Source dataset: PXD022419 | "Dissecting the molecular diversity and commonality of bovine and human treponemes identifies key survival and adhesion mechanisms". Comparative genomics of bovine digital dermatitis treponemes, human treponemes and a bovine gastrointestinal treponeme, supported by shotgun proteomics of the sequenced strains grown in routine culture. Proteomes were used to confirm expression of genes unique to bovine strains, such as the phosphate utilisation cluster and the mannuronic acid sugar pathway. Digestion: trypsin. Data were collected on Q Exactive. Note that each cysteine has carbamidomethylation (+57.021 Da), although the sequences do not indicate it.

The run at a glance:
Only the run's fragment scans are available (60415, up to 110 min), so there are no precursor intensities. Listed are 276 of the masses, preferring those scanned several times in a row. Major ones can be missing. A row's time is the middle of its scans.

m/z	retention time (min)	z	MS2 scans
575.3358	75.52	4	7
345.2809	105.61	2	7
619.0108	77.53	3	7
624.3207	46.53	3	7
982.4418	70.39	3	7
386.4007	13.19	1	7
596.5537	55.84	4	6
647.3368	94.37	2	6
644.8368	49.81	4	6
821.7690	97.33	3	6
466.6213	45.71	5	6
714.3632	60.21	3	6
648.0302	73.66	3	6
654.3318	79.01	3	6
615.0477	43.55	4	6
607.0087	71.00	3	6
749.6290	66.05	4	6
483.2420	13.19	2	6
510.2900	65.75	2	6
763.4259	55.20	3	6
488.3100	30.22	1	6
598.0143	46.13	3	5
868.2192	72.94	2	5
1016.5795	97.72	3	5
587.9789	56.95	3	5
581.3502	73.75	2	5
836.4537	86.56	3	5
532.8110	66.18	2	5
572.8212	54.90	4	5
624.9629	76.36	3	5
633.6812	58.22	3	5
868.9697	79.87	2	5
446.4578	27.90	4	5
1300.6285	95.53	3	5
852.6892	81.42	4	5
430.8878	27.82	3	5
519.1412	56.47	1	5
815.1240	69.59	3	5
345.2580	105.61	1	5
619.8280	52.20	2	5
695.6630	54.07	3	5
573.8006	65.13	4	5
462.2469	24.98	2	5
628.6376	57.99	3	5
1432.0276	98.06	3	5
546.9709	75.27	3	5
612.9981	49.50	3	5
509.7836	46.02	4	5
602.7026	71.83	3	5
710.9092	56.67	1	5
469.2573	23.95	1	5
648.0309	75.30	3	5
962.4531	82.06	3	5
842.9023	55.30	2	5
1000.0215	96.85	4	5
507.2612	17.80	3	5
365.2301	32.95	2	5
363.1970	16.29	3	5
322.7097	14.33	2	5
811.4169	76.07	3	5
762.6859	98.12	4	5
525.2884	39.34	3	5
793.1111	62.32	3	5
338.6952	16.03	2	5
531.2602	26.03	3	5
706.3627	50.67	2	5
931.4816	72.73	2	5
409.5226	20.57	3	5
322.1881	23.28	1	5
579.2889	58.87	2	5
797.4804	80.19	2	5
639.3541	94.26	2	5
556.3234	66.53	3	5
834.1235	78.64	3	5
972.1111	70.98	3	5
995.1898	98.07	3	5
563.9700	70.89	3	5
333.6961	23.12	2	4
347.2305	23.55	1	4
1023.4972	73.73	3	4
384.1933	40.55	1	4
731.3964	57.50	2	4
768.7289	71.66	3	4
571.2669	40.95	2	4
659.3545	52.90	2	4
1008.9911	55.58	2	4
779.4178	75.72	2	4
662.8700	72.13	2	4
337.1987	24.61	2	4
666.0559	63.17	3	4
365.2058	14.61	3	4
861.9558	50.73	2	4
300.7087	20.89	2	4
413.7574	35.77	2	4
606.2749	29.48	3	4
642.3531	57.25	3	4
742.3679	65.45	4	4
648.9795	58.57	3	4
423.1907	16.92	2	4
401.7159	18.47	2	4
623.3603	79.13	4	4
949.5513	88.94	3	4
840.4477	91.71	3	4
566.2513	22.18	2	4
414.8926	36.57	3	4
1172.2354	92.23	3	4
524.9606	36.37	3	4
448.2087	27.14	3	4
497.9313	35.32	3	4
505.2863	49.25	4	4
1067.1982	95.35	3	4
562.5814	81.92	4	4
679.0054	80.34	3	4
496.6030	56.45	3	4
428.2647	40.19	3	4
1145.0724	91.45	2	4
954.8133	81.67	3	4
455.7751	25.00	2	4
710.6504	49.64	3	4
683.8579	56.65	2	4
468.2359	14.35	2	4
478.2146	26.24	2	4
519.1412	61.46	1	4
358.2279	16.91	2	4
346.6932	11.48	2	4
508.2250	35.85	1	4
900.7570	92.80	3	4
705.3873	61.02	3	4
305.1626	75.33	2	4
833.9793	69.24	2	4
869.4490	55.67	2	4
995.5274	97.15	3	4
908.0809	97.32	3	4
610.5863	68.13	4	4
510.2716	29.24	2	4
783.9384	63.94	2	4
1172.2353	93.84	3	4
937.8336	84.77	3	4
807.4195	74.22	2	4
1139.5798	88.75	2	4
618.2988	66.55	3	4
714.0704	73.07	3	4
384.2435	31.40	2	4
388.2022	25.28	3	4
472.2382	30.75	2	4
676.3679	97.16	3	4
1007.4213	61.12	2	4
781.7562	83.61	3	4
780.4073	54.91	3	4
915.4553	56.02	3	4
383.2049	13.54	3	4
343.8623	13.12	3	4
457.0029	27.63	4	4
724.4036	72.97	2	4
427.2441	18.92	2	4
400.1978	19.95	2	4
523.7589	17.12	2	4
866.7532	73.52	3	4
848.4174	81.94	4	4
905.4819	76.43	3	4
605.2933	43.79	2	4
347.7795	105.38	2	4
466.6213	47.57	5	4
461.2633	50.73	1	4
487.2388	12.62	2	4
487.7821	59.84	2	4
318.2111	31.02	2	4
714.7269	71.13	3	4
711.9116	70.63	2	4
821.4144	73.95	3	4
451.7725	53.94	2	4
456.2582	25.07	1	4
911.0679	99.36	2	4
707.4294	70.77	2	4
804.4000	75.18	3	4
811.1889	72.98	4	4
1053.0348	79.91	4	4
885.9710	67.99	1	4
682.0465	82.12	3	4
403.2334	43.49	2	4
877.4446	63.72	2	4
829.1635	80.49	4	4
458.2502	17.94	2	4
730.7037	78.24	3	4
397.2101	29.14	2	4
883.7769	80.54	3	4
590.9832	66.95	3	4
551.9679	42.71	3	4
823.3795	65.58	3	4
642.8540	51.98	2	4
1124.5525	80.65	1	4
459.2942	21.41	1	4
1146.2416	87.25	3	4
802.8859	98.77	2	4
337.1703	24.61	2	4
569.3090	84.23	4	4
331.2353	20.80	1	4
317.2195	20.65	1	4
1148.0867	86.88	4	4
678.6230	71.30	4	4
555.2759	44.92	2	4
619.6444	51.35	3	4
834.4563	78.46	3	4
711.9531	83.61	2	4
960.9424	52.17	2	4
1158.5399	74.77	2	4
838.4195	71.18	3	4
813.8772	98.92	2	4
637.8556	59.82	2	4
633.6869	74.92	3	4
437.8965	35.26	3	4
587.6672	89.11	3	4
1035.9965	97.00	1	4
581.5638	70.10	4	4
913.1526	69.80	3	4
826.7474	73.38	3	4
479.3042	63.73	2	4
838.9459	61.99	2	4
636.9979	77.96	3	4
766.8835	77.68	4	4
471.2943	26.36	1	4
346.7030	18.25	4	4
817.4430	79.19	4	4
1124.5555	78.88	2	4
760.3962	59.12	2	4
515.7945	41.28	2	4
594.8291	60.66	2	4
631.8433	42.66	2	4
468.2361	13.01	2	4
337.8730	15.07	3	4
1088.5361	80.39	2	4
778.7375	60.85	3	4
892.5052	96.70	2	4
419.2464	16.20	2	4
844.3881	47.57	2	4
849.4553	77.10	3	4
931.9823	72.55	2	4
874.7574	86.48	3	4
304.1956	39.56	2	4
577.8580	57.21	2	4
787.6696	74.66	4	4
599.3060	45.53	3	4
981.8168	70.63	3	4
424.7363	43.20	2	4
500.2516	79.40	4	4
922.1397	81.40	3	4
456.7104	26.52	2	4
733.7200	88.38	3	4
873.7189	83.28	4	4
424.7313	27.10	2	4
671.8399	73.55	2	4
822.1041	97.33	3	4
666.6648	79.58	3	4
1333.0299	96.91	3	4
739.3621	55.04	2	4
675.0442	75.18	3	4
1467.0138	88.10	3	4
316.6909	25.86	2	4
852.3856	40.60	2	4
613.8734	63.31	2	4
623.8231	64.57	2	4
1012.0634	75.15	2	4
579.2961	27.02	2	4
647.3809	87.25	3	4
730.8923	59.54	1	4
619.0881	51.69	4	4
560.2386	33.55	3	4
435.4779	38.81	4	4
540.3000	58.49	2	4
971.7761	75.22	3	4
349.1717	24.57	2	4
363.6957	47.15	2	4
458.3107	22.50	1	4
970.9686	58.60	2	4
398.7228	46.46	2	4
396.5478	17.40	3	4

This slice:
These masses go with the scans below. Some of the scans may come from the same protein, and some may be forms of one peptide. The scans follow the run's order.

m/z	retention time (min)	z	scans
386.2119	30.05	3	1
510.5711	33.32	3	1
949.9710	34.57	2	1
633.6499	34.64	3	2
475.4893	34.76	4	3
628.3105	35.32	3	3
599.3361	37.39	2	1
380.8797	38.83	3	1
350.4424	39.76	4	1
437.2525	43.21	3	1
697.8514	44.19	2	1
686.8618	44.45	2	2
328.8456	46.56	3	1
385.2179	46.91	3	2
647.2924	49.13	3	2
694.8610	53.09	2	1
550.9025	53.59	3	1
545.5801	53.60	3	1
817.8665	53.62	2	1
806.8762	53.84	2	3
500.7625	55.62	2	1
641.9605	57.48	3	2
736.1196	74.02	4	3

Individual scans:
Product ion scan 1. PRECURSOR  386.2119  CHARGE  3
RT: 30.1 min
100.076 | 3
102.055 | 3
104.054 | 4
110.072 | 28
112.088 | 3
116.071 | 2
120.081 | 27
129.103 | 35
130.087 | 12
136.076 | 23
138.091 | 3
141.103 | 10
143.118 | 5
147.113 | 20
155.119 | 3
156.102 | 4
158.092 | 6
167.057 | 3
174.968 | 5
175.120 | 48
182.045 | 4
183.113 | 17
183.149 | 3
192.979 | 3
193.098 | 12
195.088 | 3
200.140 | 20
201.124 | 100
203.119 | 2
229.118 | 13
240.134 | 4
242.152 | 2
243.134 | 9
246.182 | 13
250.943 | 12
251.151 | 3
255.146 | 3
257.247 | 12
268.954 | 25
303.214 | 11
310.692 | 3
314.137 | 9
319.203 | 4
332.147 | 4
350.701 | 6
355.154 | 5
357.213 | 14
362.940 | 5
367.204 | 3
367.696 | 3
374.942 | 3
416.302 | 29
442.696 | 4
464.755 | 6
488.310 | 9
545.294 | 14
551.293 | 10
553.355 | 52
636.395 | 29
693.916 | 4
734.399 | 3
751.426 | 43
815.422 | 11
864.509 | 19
Explained peaks:
175.120 y1 +R
303.214 y2 +K
416.302 y3 +L
553.355 y4 +H
350.701 y5^2 +M[Oxidation]
815.422 y6 +D
464.755 y7^2 +I
229.118 b2 +DL
158.092 y1-NH3
200.140 y3-NH3^2
636.395 y5-CH4SO
751.426 y6-CH4SO
864.509 y7-CH4SO
201.124 a2
251.151 internal HL
104.054 imm. M
110.072 imm. H
112.088 imm. R-NH3
Plausible peptides:
- DLIDM[Oxidation]HLKR (secure, 99%)
Protein: Class B acid phosphatase (aphA, A0A0B7GUH3, Treponema phagedenis)

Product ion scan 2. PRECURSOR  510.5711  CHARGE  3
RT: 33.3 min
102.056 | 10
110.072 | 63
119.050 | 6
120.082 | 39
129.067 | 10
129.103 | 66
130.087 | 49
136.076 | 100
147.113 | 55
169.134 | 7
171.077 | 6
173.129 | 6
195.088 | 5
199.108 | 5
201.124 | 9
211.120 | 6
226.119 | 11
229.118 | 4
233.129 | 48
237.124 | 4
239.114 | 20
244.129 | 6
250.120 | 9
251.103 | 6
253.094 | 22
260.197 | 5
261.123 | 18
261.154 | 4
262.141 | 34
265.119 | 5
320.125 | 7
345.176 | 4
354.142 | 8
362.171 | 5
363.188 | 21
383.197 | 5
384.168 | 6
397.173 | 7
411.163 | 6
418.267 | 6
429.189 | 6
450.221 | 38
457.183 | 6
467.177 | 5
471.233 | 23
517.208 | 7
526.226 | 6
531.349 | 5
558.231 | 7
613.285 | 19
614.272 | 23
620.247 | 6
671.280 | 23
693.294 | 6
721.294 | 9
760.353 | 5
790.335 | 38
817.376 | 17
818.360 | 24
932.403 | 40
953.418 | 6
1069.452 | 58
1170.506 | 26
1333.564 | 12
Explained peaks:
147.113 y1 +K
262.141 y2 +D
363.188 y3 +T
450.221 y4 +S
613.285 y5 +Y
760.353 y6 +F
817.376 y7 +G
932.403 y8 +D
1069.452 y9 +H
1170.506 y10 +T
1333.564 y11 +Y
129.103 y1-H2O
130.087 y1-NH3
244.129 y2-H2O
345.176 y3-H2O
526.226 y9-H2O^2
169.134 a2
211.120 internal TH-CO
233.129 internal PY-CO
237.124 internal YT-CO
239.114 internal TH
251.103 internal YS
253.094 internal HD
261.123 internal PY
265.119 internal YT
320.125 internal DGF
354.142 internal THD
362.171 internal PYT
411.163 internal THDG
457.183 internal HDGF
467.177 internal YSTD
517.208 internal YTHD
671.280 internal PYTHDG
110.072 imm. H
120.082 imm. F
136.076 imm. Y
Plausible peptides:
- VPYTHDGFYSTDK (secure, 99%)
Protein: Class B acid phosphatase (aphA, A0A0B7GUH3, Treponema phagedenis)

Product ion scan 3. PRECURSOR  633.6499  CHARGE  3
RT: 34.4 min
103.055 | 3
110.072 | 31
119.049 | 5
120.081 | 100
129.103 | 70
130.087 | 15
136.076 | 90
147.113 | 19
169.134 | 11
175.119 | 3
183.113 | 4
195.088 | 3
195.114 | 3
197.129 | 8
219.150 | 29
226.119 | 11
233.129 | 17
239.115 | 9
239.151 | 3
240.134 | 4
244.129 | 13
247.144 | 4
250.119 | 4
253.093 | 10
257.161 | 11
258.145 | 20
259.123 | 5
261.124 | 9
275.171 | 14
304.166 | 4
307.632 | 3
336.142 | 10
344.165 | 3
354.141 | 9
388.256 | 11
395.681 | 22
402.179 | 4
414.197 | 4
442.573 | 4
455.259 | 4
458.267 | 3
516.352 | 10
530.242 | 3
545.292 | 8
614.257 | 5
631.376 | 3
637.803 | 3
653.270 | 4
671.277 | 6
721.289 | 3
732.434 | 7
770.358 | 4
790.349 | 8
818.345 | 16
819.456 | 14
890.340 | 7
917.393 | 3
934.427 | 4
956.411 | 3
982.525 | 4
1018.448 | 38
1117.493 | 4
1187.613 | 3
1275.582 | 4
Relative to scan 2, this peptide measures about 369.24 Da heavier. Shared peaks include that scan's y1. Moved by the same mass: that scan's y2 to 631.376 (y5 here), y3 to 732.434 (y6 here), y4 to 819.456 (y7 here), y5 to 982.525 (y8 here).
Explained peaks:
147.113 y1 +K
275.171 y2 +Q
388.256 y3 +I
516.352 y4 +K
631.376 y5 +D
732.434 y6 +T
819.456 y7 +S
982.525 y8 +Y
197.129 b2 +VP
770.358 b7
129.103 y1-H2O
130.087 y1-NH3
257.161 y2-H2O
258.145 y2-NH3
169.134 a2
233.129 internal PY-CO
239.115 internal TH
244.129 internal DK
253.093 internal HD
261.124 internal PY
354.141 internal THD
402.179 internal YTH
614.257 internal PYTHD
671.277 internal PYTHDG
110.072 imm. H
120.081 imm. F
136.076 imm. Y
Plausible peptides:
- VPYTHDGFYSTDKIQK (secure, 99%)
Protein: Class B acid phosphatase (aphA, A0A0B7GUH3, Treponema phagedenis)

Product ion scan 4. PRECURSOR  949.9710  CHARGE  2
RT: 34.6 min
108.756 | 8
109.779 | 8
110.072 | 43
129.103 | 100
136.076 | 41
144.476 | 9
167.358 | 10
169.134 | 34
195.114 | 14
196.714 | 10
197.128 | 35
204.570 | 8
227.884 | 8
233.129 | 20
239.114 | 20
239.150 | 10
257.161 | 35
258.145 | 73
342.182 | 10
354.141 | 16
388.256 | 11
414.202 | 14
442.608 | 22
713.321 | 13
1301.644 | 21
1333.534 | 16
Explained peaks:
388.256 y3 +IQK
1301.644 y11
197.128 b2 +VP
713.321 b6
129.103 y1-H2O
257.161 y2-H2O
258.145 y2-NH3
342.182 b3-H2O
169.134 a2
239.114 internal TH
354.141 internal THD
110.072 imm. H
136.076 imm. Y
Plausible peptides:
- VPYTHDGFYSTDKIQK (probable, 90%)
Protein: Class B acid phosphatase (aphA, A0A0B7GUH3, Treponema phagedenis)

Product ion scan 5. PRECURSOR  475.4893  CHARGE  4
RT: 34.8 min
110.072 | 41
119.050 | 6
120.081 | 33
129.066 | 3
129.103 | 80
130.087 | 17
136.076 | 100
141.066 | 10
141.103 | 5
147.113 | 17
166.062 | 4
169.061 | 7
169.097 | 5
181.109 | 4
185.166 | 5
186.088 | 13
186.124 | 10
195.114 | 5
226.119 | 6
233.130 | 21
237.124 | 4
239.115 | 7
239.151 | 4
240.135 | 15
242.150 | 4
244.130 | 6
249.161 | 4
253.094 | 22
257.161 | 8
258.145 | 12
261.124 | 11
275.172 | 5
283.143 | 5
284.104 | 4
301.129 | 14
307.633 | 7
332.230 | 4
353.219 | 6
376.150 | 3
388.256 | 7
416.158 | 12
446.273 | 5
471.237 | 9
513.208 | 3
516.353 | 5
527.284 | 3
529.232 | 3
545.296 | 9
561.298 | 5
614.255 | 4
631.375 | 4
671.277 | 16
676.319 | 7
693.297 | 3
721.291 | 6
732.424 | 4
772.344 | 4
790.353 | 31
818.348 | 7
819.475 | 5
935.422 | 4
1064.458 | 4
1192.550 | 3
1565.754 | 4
The same neutral mass as scan 3, at another charge and at about the same time. Shared peaks include that scan's y1, y2, y3, y4, y5 and y6.
Explained peaks:
147.113 y1 +K
275.172 y2 +Q
388.256 y3 +I
516.353 y4 +K
631.375 y5 +D
732.424 y6 +T
129.103 y1-H2O
130.087 y1-NH3
257.161 y2-H2O
258.145 y2-NH3
471.237 precursor-NH3^4
614.255 internal PYTHD
671.277 internal PYTHDG
110.072 imm. H
120.081 imm. F
136.076 imm. Y
Plausible peptides:
- VPYTHDGFYSTDKIQK (probable, 90%)
Protein: Class B acid phosphatase (aphA, A0A0B7GUH3, Treponema phagedenis)
Probably mixed in: ANVIYHDPYIKECVDDNGKK/5 at m/z 476.44, with b2 186.088, y3 332.230, y4 446.273, y5 561.298, y8 935.422, y13 1565.754

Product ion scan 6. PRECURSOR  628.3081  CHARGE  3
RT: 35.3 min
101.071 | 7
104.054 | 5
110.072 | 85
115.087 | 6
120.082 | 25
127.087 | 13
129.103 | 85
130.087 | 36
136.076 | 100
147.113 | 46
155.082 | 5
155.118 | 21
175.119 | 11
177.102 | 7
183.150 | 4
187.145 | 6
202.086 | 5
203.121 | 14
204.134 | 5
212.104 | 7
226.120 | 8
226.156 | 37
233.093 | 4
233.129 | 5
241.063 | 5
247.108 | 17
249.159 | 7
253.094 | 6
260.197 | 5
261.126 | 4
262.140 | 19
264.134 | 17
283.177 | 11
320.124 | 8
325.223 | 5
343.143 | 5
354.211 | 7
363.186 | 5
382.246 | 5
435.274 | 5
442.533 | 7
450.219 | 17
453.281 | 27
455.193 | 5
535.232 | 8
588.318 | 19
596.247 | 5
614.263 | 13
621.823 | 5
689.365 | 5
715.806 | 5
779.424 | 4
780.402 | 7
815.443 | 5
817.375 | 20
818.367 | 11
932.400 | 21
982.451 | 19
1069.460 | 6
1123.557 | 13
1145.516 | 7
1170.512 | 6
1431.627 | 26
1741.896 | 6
Relative to scan 2, the neutral mass is about 353.21 Da heavier. Recurring here: that scan's y1, y2, y3, y4, y7, y8, y9 and y10.
Explained peaks:
147.113 y1 +K
262.140 y2 +D
363.186 y3 +T
450.219 y4 +S
817.375 y7 +GFY
932.400 y8 +D
1069.460 y9 +H
535.232 y9^2
1170.512 y10 +T
715.806 y12^2 +PY
226.120 b3 +AGP
354.211 b4 +K
453.281 b5 +V
1123.557 b11
129.103 y1-H2O
130.087 y1-NH3
596.247 y5-NH3
435.274 b5-H2O
101.071 a2
127.087 internal GP-CO
155.082 internal GP
226.156 internal PK
233.129 internal PY-CO
253.094 internal HD
261.126 internal PY
283.177 internal GPK
320.124 internal DGF
325.223 internal PKV
382.246 internal GPKV
455.193 internal GFYS
110.072 imm. H
120.082 imm. F
136.076 imm. Y
Plausible peptides:
- AGPKVPYTHDGFYSTDK (secure, 99%)
Protein: Class B acid phosphatase (aphA, A0A0B7GUH3, Treponema phagedenis)

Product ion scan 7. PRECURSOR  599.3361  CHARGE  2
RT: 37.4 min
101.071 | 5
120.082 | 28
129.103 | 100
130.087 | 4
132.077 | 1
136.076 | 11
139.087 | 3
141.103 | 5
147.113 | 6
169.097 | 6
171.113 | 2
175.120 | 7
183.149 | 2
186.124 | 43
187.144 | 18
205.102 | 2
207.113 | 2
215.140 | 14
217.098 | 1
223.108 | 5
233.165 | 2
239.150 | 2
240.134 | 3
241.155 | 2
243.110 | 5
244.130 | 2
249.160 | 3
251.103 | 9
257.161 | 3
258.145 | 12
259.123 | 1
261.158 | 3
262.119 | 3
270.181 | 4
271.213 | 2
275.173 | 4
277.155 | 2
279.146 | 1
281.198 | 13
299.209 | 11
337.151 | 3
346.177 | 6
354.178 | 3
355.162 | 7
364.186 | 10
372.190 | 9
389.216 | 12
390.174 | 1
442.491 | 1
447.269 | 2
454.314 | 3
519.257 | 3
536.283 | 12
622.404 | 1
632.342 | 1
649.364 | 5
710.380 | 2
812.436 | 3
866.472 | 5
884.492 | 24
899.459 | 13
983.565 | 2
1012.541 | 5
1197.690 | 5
Explained peaks:
147.113 y1 +K
275.173 y2 +Q
389.216 y3 +N
536.283 y4 +F
649.364 y5 +L
812.436 y6 +Y
899.459 y7 +S
1012.541 y8 +I
186.124 b2 +GK
299.209 b3 +I
129.103 y1-H2O
130.087 y1-NH3
257.161 y2-H2O
258.145 y2-NH3
372.190 y3-NH3
519.257 y4-NH3
632.342 y5-NH3
169.097 b2-NH3
281.198 b3-H2O
271.213 a3
223.108 internal SY-CO
233.165 internal LF-CO
243.110 internal NQ
249.160 internal YL-CO
251.103 internal SY
261.158 internal LF
262.119 internal FN
277.155 internal YL
346.177 internal ISY-H2O
364.186 internal ISY
101.071 imm. Q
120.082 imm. F
136.076 imm. Y
Plausible peptides:
- GKISYLFNQK (secure, 99%)
Protein: Class B acid phosphatase (aphA, A0A0B7GUH3, Treponema phagedenis)

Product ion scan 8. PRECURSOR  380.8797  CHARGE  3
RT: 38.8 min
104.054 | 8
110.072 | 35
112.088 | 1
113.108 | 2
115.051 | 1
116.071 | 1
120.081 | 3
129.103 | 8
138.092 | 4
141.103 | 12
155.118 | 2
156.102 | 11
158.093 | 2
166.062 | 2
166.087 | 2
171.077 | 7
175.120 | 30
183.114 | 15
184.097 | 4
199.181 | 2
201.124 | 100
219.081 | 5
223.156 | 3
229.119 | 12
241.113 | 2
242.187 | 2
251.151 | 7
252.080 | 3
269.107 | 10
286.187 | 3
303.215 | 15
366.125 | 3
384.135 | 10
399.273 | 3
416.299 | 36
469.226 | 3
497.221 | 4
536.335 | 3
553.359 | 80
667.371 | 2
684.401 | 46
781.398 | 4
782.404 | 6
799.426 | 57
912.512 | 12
Against scan 1, the neutral mass is about 16.00 Da lighter. The peaks in common include scan 1's b2, y1, y2, y3 and y4. Moved by the same mass: that scan's y6 to 799.426.
Explained peaks:
175.120 y1 +R
303.215 y2 +K
416.299 y3 +L
553.359 y4 +H
684.401 y5 +M
799.426 y6 +D
912.512 y7 +I
229.119 b2 +DL
158.093 y1-NH3
286.187 y2-NH3
399.273 y3-NH3
536.335 y4-NH3
667.371 y5-NH3
782.404 y6-NH3
201.124 a2
223.156 internal HL-CO
241.113 internal MH-CO
242.187 internal LK
251.151 internal HL
269.107 internal MH
384.135 internal DMH
497.221 internal IDMH
104.054 imm. M
110.072 imm. H
112.088 imm. R-NH3
Plausible peptides:
- DLIDMHLKR (secure, 99%)
Protein: Class B acid phosphatase (aphA, A0A0B7GUH3, Treponema phagedenis)

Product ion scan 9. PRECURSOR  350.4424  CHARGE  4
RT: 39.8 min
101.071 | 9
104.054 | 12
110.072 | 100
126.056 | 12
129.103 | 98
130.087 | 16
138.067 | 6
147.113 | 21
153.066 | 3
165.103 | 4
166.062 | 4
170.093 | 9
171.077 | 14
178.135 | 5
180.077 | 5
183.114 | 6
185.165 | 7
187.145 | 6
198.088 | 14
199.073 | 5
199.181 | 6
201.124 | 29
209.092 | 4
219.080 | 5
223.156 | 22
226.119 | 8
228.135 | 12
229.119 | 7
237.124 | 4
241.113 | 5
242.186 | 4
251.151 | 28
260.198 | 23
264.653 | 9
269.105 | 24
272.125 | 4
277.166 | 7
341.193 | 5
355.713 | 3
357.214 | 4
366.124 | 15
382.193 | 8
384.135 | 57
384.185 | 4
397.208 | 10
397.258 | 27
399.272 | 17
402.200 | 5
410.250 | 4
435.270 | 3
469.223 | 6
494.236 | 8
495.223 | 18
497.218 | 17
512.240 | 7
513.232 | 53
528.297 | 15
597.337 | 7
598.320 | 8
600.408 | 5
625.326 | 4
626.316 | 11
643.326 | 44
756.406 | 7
Explained peaks:
147.113 y1 +K
260.198 y2 +L
397.258 y3 +H
528.297 y4 +M
264.653 y4^2
643.326 y5 +D
756.406 y6 +I
129.103 y1-H2O
130.087 y1-NH3
242.186 y2-H2O
198.088 b2-H2O
199.073 b2-NH3
513.232 b5-NH3
625.326 b6-H2O
626.316 b6-NH3
101.071 a1
201.124 internal DL-CO
223.156 internal HL-CO
229.119 internal DL
241.113 internal MH-CO
251.151 internal HL
269.105 internal MH
357.214 internal KDL
382.193 internal MHL
384.135 internal DMH
402.200 internal SAKD
497.218 internal IDMH
104.054 imm. M
110.072 imm. H
Plausible peptides:
- QSAKDLIDMHLK (secure, 99%)
Protein: Class B acid phosphatase (aphA, A0A0B7GUH3, Treponema phagedenis)

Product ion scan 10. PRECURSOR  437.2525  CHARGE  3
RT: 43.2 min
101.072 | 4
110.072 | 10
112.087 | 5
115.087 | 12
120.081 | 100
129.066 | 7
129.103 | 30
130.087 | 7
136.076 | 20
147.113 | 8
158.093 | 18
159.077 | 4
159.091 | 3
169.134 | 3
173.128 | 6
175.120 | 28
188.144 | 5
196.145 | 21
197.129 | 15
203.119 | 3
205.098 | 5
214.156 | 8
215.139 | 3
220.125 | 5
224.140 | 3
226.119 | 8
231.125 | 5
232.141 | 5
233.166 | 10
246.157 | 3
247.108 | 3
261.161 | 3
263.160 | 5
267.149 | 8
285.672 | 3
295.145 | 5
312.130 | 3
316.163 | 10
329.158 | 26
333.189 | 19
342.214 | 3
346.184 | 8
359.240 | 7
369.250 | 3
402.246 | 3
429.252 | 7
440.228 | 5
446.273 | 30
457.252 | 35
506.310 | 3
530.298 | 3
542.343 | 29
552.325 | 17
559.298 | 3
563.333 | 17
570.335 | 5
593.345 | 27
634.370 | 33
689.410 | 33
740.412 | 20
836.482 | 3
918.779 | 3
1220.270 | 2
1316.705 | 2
Explained peaks:
175.120 y1 +R
232.141 y2 +G
333.189 y3 +T
446.273 y4 +I
593.345 y5 +F
740.412 y6 +F
329.158 b3 +RGD
457.252 b4 +K
570.335 b5 +I
285.672 b5^2
158.093 y1-NH3
316.163 y3-NH3
429.252 y4-NH3
312.130 b3-NH3
440.228 b4-NH3
220.125 b4-H2O^2
552.325 b5-H2O
542.343 a5
159.077 internal TG
197.129 internal IT-H2O
215.139 internal IT
233.166 internal IF-CO
261.161 internal IF
267.149 internal FF-CO
295.145 internal FF
112.087 imm. R-NH3
120.081 imm. F
Plausible peptides:
- RGDKIFFITGR (secure, 99%)
Protein: Class B acid phosphatase (aphA, A0A0B7GUH3, Treponema phagedenis)

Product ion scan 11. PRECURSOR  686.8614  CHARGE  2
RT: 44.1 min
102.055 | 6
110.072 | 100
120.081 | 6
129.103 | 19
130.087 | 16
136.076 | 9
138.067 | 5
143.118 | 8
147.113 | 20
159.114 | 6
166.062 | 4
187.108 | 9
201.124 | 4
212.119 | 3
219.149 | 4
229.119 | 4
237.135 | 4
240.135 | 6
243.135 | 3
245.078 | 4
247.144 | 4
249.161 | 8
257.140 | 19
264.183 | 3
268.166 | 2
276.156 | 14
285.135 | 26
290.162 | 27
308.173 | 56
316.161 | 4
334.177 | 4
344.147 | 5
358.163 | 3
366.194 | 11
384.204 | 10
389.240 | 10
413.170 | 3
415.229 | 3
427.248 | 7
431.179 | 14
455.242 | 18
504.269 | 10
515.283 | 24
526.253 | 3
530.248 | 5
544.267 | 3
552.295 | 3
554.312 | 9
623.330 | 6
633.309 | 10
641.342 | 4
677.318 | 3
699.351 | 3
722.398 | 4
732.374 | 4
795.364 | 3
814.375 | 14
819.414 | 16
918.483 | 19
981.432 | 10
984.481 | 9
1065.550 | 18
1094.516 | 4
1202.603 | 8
Explained peaks:
147.113 y1 +K
276.156 y2 +E
389.240 y3 +I
504.269 y4 +D
633.309 y5 +E
732.374 y6 +V
819.414 y7 +S
918.483 y8 +V
1065.550 y9 +F
1202.603 y10 +H
308.173 b3 +AVH
455.242 b4 +F
554.312 b5 +V
641.342 b6 +S
984.481 b9 +VED
129.103 y1-H2O
130.087 y1-NH3
290.162 b3-H2O
623.330 b6-H2O
722.398 b7-H2O
143.118 a2
427.248 a4
159.114 internal VS-CO
187.108 internal VS
201.124 internal VE-CO
219.149 internal FV-CO
229.119 internal VE
237.135 internal VH
243.135 internal IE
245.078 internal ED
247.144 internal FV
257.140 internal HF-CO
285.135 internal HF
334.177 internal FVS
344.147 internal VED
358.163 internal EDI
384.204 internal VHF
431.179 internal SVED
102.055 imm. E
110.072 imm. H
120.081 imm. F
Plausible peptides:
- AVHFVSVEDIEK (secure, 99%)
Protein: Class B acid phosphatase (aphA, A0A0B7GUH3, Treponema phagedenis)

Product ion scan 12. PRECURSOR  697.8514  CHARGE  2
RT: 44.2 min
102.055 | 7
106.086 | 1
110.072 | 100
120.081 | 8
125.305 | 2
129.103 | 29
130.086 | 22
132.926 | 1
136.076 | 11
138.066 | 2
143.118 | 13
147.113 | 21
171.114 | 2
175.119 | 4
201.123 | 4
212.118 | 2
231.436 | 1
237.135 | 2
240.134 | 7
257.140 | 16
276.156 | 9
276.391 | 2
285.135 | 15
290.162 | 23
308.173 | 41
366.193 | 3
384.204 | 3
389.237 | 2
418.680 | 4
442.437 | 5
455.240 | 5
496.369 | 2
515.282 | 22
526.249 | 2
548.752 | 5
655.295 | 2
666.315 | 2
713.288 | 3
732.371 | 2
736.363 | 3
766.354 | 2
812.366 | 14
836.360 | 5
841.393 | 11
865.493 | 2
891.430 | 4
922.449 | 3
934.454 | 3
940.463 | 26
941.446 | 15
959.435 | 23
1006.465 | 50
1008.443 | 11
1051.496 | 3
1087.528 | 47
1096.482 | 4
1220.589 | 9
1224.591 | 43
Against scan 11, this peptide measures about 21.98 Da heavier. Recurring here: scan 11's b3, b4, y1, y2 and y3. Moved by the same mass: scan 11's b9 to 1006.465, y4 to 526.249, y5 to 655.295, y7 to 841.393, y8 to 940.463.
Explained peaks:
147.113 y1 +K
276.156 y2 +E
389.237 y3 +I
526.249 y4 +D[Cation:Na]
655.295 y5 +E
841.393 y7 +SV
940.463 y8 +V
1087.528 y9 +F
1224.591 y10 +H
171.114 b2 +AV
308.173 b3 +H
455.240 b4 +F
1006.465 b9
129.103 y1-H2O
130.086 y1-NH3
922.449 y8-H2O
290.162 b3-H2O
143.118 a2
237.135 internal VH
257.140 internal HF-CO
285.135 internal HF
384.204 internal VHF
102.055 imm. E
110.072 imm. H
120.081 imm. F
Plausible peptides:
- AVHFVSVEDIEK with a sodium ion in place of a proton (+21.982 Da); the site is not settled (probable, 90%)
Protein: Class B acid phosphatase (aphA, A0A0B7GUH3, Treponema phagedenis)

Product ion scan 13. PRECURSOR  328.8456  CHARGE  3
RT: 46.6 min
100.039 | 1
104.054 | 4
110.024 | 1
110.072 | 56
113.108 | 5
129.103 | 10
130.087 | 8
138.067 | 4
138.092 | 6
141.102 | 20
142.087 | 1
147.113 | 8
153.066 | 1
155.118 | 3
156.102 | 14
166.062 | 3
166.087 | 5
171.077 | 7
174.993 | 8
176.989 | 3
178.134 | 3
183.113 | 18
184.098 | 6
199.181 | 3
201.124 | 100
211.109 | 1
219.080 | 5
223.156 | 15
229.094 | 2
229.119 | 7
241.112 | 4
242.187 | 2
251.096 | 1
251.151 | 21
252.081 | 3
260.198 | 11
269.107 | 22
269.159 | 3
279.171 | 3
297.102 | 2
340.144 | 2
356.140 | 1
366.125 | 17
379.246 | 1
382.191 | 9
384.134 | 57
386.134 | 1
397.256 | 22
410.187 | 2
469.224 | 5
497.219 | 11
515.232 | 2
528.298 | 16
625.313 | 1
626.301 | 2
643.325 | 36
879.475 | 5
Relative to scan 8, this peptide measures about 156.10 Da lighter. Shared peaks include that scan's b2. Shifted by that mass: scan 8's y2 to 147.113 (y1 here), y3 to 260.198 (y2 here), y4 to 397.256 (y3 here), y5 to 528.298 (y4 here), y6 to 643.325 (y5 here).
Explained peaks:
147.113 y1 +K
260.198 y2 +L
397.256 y3 +H
528.298 y4 +M
643.325 y5 +D
229.119 b2 +DL
129.103 y1-H2O
130.087 y1-NH3
242.187 y2-H2O
379.246 y3-H2O
625.313 y5-H2O
626.301 y5-NH3
211.109 b2-H2O
201.124 a2
223.156 internal HL-CO
241.112 internal MH-CO
251.151 internal HL
269.107 internal MH
382.191 internal MHL
384.134 internal DMH
497.219 internal IDMH
104.054 imm. M
110.072 imm. H
Plausible peptides:
- DLIDMHLK (secure, 99%)
Protein: Class B acid phosphatase (aphA, A0A0B7GUH3, Treponema phagedenis)

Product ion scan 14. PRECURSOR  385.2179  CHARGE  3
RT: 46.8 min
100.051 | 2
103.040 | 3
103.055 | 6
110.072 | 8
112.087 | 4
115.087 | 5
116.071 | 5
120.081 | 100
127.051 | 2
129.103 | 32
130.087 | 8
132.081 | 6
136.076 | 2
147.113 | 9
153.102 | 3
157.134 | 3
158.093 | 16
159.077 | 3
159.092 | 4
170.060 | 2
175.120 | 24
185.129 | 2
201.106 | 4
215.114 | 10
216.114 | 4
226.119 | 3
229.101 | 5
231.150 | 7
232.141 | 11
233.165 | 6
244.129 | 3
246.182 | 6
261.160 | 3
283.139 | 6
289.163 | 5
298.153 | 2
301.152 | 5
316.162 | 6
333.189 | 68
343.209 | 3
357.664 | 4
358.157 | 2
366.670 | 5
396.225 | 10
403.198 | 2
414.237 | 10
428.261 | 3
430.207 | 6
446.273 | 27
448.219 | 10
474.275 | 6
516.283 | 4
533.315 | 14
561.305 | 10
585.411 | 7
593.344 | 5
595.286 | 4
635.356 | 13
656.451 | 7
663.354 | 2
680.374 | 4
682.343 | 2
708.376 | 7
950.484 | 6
Relative to scan 10, the neutral mass is about 156.10 Da lighter. The peaks in common include that scan's y1, y2, y3, y4 and y5. Moved by the same mass: that scan's b4 to 301.152 (b3 here), b5 to 414.237 (b4 here).
Explained peaks:
175.120 y1 +R
232.141 y2 +G
333.189 y3 +T
446.273 y4 +I
593.344 y5 +F
301.152 b3 +GDK
414.237 b4 +I
561.305 b5 +F
708.376 b6 +F
158.093 y1-NH3
215.114 y2-NH3
316.162 y3-NH3
428.261 y4-H2O
283.139 b3-H2O
396.225 b4-H2O
680.374 a6
159.077 internal TG
233.165 internal IF-CO
244.129 internal DK
261.160 internal IF
112.087 imm. R-NH3
120.081 imm. F
Plausible peptides:
- GDKIFFITGR (secure, 99%)
Protein: Class B acid phosphatase (aphA, A0A0B7GUH3, Treponema phagedenis)

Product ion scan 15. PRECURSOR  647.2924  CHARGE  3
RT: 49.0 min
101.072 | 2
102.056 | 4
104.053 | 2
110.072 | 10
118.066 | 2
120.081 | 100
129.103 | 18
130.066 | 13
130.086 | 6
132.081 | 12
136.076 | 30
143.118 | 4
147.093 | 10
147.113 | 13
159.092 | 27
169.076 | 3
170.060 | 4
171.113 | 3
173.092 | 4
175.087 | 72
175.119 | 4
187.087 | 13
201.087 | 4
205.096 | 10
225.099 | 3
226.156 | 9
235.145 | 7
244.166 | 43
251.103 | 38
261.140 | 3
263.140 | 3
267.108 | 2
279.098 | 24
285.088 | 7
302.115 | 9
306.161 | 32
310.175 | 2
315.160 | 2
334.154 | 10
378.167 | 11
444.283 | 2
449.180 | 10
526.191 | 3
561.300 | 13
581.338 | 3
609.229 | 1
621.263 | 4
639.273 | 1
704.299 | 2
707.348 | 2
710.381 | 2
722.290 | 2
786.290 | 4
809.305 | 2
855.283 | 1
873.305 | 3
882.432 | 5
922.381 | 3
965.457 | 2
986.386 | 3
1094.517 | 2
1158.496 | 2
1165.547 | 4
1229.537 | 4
Explained peaks:
147.113 y1 +K
244.166 y2 +P
444.283 y4 +SI
581.338 y5 +H
710.381 y6 +E
882.432 y8 +GD
1158.496 y10 +EM[Oxidation]
1229.537 y11 +A
334.154 b2 +FW
449.180 b3 +D
129.103 y1-H2O
130.086 y1-NH3
226.156 y2-H2O
1165.547 y11-CH4SO
306.161 a2
143.118 internal VA-CO
171.113 internal VA
173.092 internal AE-CO
201.087 internal AE
225.099 internal HS
235.145 internal YV-CO
251.103 internal DY-CO
263.140 internal YV
267.108 internal EH
279.098 internal DY
302.115 internal WD
378.167 internal DYV
102.056 imm. E
104.053 imm. M
110.072 imm. H
120.081 imm. F
136.076 imm. Y
159.092 imm. W
Plausible peptides:
- FWDYVAEM[Oxidation]GDEHSIPK (secure, 98%)
Protein: Class B acid phosphatase (aphA, A0A0B7GUH3, Treponema phagedenis)

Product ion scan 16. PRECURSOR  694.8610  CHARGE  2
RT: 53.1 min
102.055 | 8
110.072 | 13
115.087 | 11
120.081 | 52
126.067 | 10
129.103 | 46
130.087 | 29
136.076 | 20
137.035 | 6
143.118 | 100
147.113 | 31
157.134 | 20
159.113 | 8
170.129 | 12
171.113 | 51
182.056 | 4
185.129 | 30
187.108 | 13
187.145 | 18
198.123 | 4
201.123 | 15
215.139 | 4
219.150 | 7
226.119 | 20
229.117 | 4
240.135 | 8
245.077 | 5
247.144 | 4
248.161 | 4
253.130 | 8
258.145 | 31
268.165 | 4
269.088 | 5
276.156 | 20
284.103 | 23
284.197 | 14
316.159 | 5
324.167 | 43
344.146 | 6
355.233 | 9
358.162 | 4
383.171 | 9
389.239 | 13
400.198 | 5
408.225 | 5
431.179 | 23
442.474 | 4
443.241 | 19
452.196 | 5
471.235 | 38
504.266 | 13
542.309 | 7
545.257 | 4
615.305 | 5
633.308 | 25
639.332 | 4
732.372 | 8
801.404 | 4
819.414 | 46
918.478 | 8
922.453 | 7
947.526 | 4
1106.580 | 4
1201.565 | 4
Against scan 11, the neutral mass is about 16.00 Da heavier. Recurring here: scan 11's y1, y2, y3, y4, y5, y6, y7 and y8. Moved by the same mass: that scan's b3 to 324.167, b4 to 471.235.
Explained peaks:
147.113 y1 +K
276.156 y2 +E
389.239 y3 +I
504.266 y4 +D
633.308 y5 +E
732.372 y6 +V
819.414 y7 +S
918.478 y8 +V
171.113 b2 +AV
324.167 b3 +H[Oxidation]
471.235 b4 +F
129.103 y1-H2O
130.087 y1-NH3
258.145 y2-H2O
801.404 y7-H2O
1201.565 y10-NH3
143.118 a2
443.241 a4
159.113 internal VS-CO
187.108 internal VS
201.123 internal VE-CO
219.150 internal FV-CO
229.117 internal VE
245.077 internal ED
247.144 internal FV
253.130 internal VH[Oxidation]
344.146 internal VED
358.162 internal EDI
400.198 internal VH[Oxidation]F
431.179 internal SVED
102.055 imm. E
110.072 imm. H
120.081 imm. F
Plausible peptides:
- AVH[Oxidation]FVSVEDIEK (favoured, 70%)
Protein: Class B acid phosphatase (aphA, A0A0B7GUH3, Treponema phagedenis), if the peptide is right

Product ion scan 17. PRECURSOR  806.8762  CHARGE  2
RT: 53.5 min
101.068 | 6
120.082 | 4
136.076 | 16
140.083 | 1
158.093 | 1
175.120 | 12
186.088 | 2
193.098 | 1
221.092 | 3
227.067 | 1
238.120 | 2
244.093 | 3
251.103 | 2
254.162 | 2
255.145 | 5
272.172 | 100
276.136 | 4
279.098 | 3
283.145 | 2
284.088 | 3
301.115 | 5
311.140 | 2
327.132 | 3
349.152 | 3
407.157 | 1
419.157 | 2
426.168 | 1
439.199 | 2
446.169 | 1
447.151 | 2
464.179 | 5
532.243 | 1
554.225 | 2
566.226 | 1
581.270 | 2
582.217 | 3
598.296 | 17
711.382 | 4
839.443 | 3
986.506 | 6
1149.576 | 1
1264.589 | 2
Explained peaks:
175.120 y1 +R
272.172 y2 +P
598.296 y5 +PND
711.382 y6 +I
839.443 y7 +Q
986.506 y8 +F
1149.576 y9 +Y
1264.589 y10 +D
221.092 b2 +YG
349.152 b3 +Q
464.179 b4 +D
158.093 y1-NH3
254.162 y2-H2O
255.145 y2-NH3
581.270 y5-NH3
446.169 b4-H2O
447.151 b4-NH3
193.098 a2
186.088 internal GQ
244.093 internal QD
251.103 internal DY-CO
276.136 internal FQ
279.098 internal DY
283.145 internal YF-CO
301.115 internal GQD
311.140 internal YF
327.132 internal PND
407.157 internal QDY
426.168 internal DYF
439.199 internal YFQ
554.225 internal QDYF
120.082 imm. F
136.076 imm. Y
Plausible peptides:
- YGQDYFQIPNDPR (secure, 99%)
Protein: Class B acid phosphatase (aphA, A0A0B7GUH3, Treponema phagedenis)

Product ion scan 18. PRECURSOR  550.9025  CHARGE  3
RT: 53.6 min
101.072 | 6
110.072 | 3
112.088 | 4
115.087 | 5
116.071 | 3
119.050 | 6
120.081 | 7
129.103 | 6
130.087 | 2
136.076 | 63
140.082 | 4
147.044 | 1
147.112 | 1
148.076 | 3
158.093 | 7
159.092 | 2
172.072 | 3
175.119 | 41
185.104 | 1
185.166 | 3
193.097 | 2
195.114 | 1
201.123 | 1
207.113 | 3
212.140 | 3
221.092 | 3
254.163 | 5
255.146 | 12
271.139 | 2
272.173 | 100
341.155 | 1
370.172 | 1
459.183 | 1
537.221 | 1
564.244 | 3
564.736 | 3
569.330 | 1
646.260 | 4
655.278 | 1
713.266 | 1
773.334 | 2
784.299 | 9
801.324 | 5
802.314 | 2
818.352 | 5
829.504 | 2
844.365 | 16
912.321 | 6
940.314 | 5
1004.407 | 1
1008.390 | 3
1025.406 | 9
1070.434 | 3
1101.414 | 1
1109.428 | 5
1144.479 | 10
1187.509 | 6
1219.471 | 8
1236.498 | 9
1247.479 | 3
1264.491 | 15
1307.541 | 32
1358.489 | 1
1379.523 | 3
Explained peaks: nothing assigned
Plausible peptides: unidentified

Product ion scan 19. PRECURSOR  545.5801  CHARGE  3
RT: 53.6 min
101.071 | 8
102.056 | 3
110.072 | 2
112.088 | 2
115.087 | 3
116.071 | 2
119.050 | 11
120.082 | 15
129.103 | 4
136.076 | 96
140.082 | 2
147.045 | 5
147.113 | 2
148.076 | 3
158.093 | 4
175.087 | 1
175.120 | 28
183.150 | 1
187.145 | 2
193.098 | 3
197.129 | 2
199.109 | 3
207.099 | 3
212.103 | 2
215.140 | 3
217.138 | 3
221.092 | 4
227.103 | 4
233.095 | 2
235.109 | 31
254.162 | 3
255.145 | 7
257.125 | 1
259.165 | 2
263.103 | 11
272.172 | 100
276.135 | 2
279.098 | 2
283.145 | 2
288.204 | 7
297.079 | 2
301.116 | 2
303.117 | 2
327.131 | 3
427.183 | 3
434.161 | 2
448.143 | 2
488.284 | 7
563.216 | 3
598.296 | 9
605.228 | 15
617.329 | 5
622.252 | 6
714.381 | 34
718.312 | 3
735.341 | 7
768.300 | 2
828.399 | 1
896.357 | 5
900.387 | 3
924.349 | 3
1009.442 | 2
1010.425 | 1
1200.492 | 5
Explained peaks:
175.120 y1 +R
272.172 y2 +P
598.296 y5 +PND
221.092 b2 +YG
924.349 b7
158.093 y1-NH3
254.162 y2-H2O
255.145 y2-NH3
193.098 a2
896.357 a7
212.103 internal PN
276.135 internal FQ
327.131 internal PND
101.071 imm. Q
112.088 imm. R-NH3
120.082 imm. F
136.076 imm. Y
Plausible peptides:
- YGQDYFQIPNDPR with a sodium ion in place of a proton (+21.982 Da) (unlocalised) (uncertain, 40%)
Protein: Class B acid phosphatase (aphA, A0A0B7GUH3, Treponema phagedenis), if the peptide is right

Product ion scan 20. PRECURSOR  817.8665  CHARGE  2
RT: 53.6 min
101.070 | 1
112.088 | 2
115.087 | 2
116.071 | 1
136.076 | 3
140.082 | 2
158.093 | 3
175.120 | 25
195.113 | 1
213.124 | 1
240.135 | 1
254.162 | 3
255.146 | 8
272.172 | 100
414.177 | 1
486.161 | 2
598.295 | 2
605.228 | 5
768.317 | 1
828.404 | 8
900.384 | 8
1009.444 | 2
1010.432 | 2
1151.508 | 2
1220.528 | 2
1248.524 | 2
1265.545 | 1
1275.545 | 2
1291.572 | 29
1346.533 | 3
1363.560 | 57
Explained peaks:
175.120 y1 +R
272.172 y2 +P
598.295 y5 +PND
486.161 b4
1248.524 b10
1363.560 b11 +D
158.093 y1-NH3
254.162 y2-H2O
255.146 y2-NH3
1346.533 b11-NH3
101.070 imm. Q
112.088 imm. R-NH3
136.076 imm. Y
Plausible peptides:
- YGQDYFQIPNDPR with a sodium ion in place of a proton (+21.982 Da); the site is not settled (uncertain, 40%)
Protein: Class B acid phosphatase (aphA, A0A0B7GUH3, Treponema phagedenis), if the peptide is right

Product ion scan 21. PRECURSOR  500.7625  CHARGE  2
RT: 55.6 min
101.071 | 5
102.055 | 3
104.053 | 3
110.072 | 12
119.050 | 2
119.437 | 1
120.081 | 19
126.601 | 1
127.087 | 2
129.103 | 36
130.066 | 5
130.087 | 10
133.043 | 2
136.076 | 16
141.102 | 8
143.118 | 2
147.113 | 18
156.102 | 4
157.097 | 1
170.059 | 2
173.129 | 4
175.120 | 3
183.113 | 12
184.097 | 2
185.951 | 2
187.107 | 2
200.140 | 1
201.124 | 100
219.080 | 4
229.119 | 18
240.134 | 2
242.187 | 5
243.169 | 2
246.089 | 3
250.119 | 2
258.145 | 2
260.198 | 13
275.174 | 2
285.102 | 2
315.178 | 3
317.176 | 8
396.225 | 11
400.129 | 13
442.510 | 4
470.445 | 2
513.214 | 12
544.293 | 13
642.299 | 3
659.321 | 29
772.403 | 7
Relative to scan 13, the neutral mass is about 16.00 Da heavier. Recurring here: scan 13's b2, y1 and y2. Moved by the same mass: scan 13's y4 to 544.293, y5 to 659.321.
Explained peaks:
147.113 y1 +K
260.198 y2 +L
544.293 y4 +M[Oxidation]H
659.321 y5 +D
772.403 y6 +I
229.119 b2 +DL
129.103 y1-H2O
130.087 y1-NH3
242.187 y2-H2O
243.169 y2-NH3
642.299 y5-NH3
201.124 a2
285.102 internal M[Oxidation]H
400.129 internal DM[Oxidation]H
513.214 internal IDM[Oxidation]H
104.053 imm. M
110.072 imm. H
Plausible peptides:
- DLIDM[Oxidation]HLK (secure, 98%)
Protein: Class B acid phosphatase (aphA, A0A0B7GUH3, Treponema phagedenis)

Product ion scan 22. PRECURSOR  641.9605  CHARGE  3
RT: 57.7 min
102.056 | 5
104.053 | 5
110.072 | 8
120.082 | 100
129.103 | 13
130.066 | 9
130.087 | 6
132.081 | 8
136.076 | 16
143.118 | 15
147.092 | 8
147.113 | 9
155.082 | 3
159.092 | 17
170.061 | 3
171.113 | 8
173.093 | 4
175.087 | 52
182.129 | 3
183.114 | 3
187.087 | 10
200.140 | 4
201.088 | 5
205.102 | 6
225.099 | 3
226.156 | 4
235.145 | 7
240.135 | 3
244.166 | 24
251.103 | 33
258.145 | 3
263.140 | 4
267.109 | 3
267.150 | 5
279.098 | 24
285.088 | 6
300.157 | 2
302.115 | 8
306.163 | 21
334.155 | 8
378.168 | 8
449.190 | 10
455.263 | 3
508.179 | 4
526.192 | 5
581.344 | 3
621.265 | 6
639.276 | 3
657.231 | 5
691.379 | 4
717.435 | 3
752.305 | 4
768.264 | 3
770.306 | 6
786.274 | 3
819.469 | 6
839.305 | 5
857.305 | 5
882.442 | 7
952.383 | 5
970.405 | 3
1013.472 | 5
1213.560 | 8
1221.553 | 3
Relative to scan 15, this peptide measures about 16.00 Da lighter. Shared peaks include scan 15's b2, b3, y1, y2, y5 and y8. Shifted by that mass: that scan's y11 to 1213.560.
Explained peaks:
147.113 y1 +K
244.166 y2 +P
581.344 y5 +HSI
882.442 y8 +GDE
1013.472 y9 +M
1213.560 y11 +AE
334.155 b2 +FW
449.190 b3 +D
129.103 y1-H2O
130.087 y1-NH3
226.156 y2-H2O
306.163 a2
143.118 internal VA-CO
171.113 internal VA
173.093 internal AE-CO
201.088 internal AE
225.099 internal HS
235.145 internal YV-CO
251.103 internal DY-CO
263.140 internal YV
267.109 internal EH
279.098 internal DY
300.157 internal VAE
302.115 internal WD
378.168 internal DYV
102.056 imm. E
104.053 imm. M
110.072 imm. H
120.082 imm. F
136.076 imm. Y
159.092 imm. W
Plausible peptides:
- FWDYVAEMGDEHSIPK (secure, 98%)
Protein: Class B acid phosphatase (aphA, A0A0B7GUH3, Treponema phagedenis)

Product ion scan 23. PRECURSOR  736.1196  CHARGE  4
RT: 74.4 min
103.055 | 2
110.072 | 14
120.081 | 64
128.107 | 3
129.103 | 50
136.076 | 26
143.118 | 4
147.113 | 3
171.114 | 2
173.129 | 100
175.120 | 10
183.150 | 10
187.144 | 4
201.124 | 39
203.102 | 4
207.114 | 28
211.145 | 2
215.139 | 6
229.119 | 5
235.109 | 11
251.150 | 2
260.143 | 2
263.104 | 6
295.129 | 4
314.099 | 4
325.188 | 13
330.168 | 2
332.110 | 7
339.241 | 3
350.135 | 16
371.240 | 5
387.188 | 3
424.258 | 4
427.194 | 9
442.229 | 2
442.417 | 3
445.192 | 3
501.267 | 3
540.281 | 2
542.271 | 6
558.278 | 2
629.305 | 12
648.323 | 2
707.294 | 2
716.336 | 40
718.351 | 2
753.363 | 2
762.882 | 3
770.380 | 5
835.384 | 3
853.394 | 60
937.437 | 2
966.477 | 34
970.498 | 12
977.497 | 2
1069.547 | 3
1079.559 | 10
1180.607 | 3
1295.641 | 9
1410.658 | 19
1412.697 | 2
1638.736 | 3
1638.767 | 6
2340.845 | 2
Explained peaks:
175.120 y1 +R
542.271 y4 +GYF
629.305 y5 +S
716.336 y6 +S
853.394 y7 +H
427.194 y7^2
966.477 y8 +L
1079.559 y9 +L
540.281 y9^2
1180.607 y10 +T
1295.641 y11 +D
648.323 y11^2
1410.658 y12 +D
1638.767 y14 +DI
201.124 b2 +SL
330.168 b3 +E
387.188 b4 +G
970.498 b9
835.384 y7-H2O
753.363 y13-H2O^2
173.129 a2
183.150 internal PI-CO
187.144 internal TL-CO
207.114 internal SF-CO
211.145 internal PI
215.139 internal TL
229.119 internal DI
235.109 internal SF
251.150 internal LH
260.143 internal MK
263.104 internal FD
314.099 internal DDT-H2O
325.188 internal PIN
332.110 internal DDT
339.241 internal KPI
350.135 internal SFD
445.192 internal IDDT
110.072 imm. H
120.081 imm. F
136.076 imm. Y
Plausible peptides:
- SLEGMKPINVSFDIDDTLLHSSGYFR (secure, 99%)
Protein: Class B acid phosphatase (aphA, A0A0B7GUH3, Treponema phagedenis)

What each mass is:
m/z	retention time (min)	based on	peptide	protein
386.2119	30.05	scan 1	DLIDM[Oxidation]HLKR	aphA
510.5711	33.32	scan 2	VPYTHDGFYSTDK	aphA
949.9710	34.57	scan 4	VPYTHDGFYSTDKIQK	aphA
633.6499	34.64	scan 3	VPYTHDGFYSTDKIQK	aphA
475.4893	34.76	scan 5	VPYTHDGFYSTDKIQK	aphA
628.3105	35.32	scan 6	AGPKVPYTHDGFYSTDK	aphA
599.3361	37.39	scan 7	GKISYLFNQK	aphA
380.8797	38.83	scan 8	DLIDMHLKR	aphA
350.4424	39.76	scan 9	QSAKDLIDMHLK	aphA
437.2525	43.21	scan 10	RGDKIFFITGR	aphA
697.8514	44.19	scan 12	AVHFVSVEDIEK with a sodium ion in place of a proton (+21.982 Da) (unlocalised)	aphA
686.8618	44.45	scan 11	AVHFVSVEDIEK	aphA
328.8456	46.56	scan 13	DLIDMHLK	aphA
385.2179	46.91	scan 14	GDKIFFITGR	aphA
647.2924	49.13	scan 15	FWDYVAEM[Oxidation]GDEHSIPK	aphA
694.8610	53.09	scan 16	AVH[Oxidation]FVSVEDIEK (uncertain)	aphA, if the peptide is right
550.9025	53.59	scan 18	unassigned	-
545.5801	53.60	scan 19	YGQDYFQIPNDPR with a sodium ion in place of a proton (+21.982 Da); the site is not settled (only a guess)	aphA, if the peptide is right
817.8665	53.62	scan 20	YGQDYFQIPNDPR, carrying a sodium ion in place of a proton (+21.982 Da) at an undetermined site (only a guess)	aphA, if the peptide is right
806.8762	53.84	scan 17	YGQDYFQIPNDPR	aphA
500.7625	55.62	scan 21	DLIDM[Oxidation]HLK	aphA
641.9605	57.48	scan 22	FWDYVAEMGDEHSIPK	aphA
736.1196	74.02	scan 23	SLEGMKPINVSFDIDDTLLHSSGYFR	aphA

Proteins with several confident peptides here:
- Scans 1, 2, 3, 4, 5, 6, 7, 8, 9, 10, 11, 12, 13, 14, 15, 17, 21, 22 and 23: 13 peptides of Class B acid phosphatase (aphA, A0A0B7GUH3, Treponema phagedenis). These scans cover residues 29-148 of its 252 residues. Scans 16, 19 and 20 may belong here too.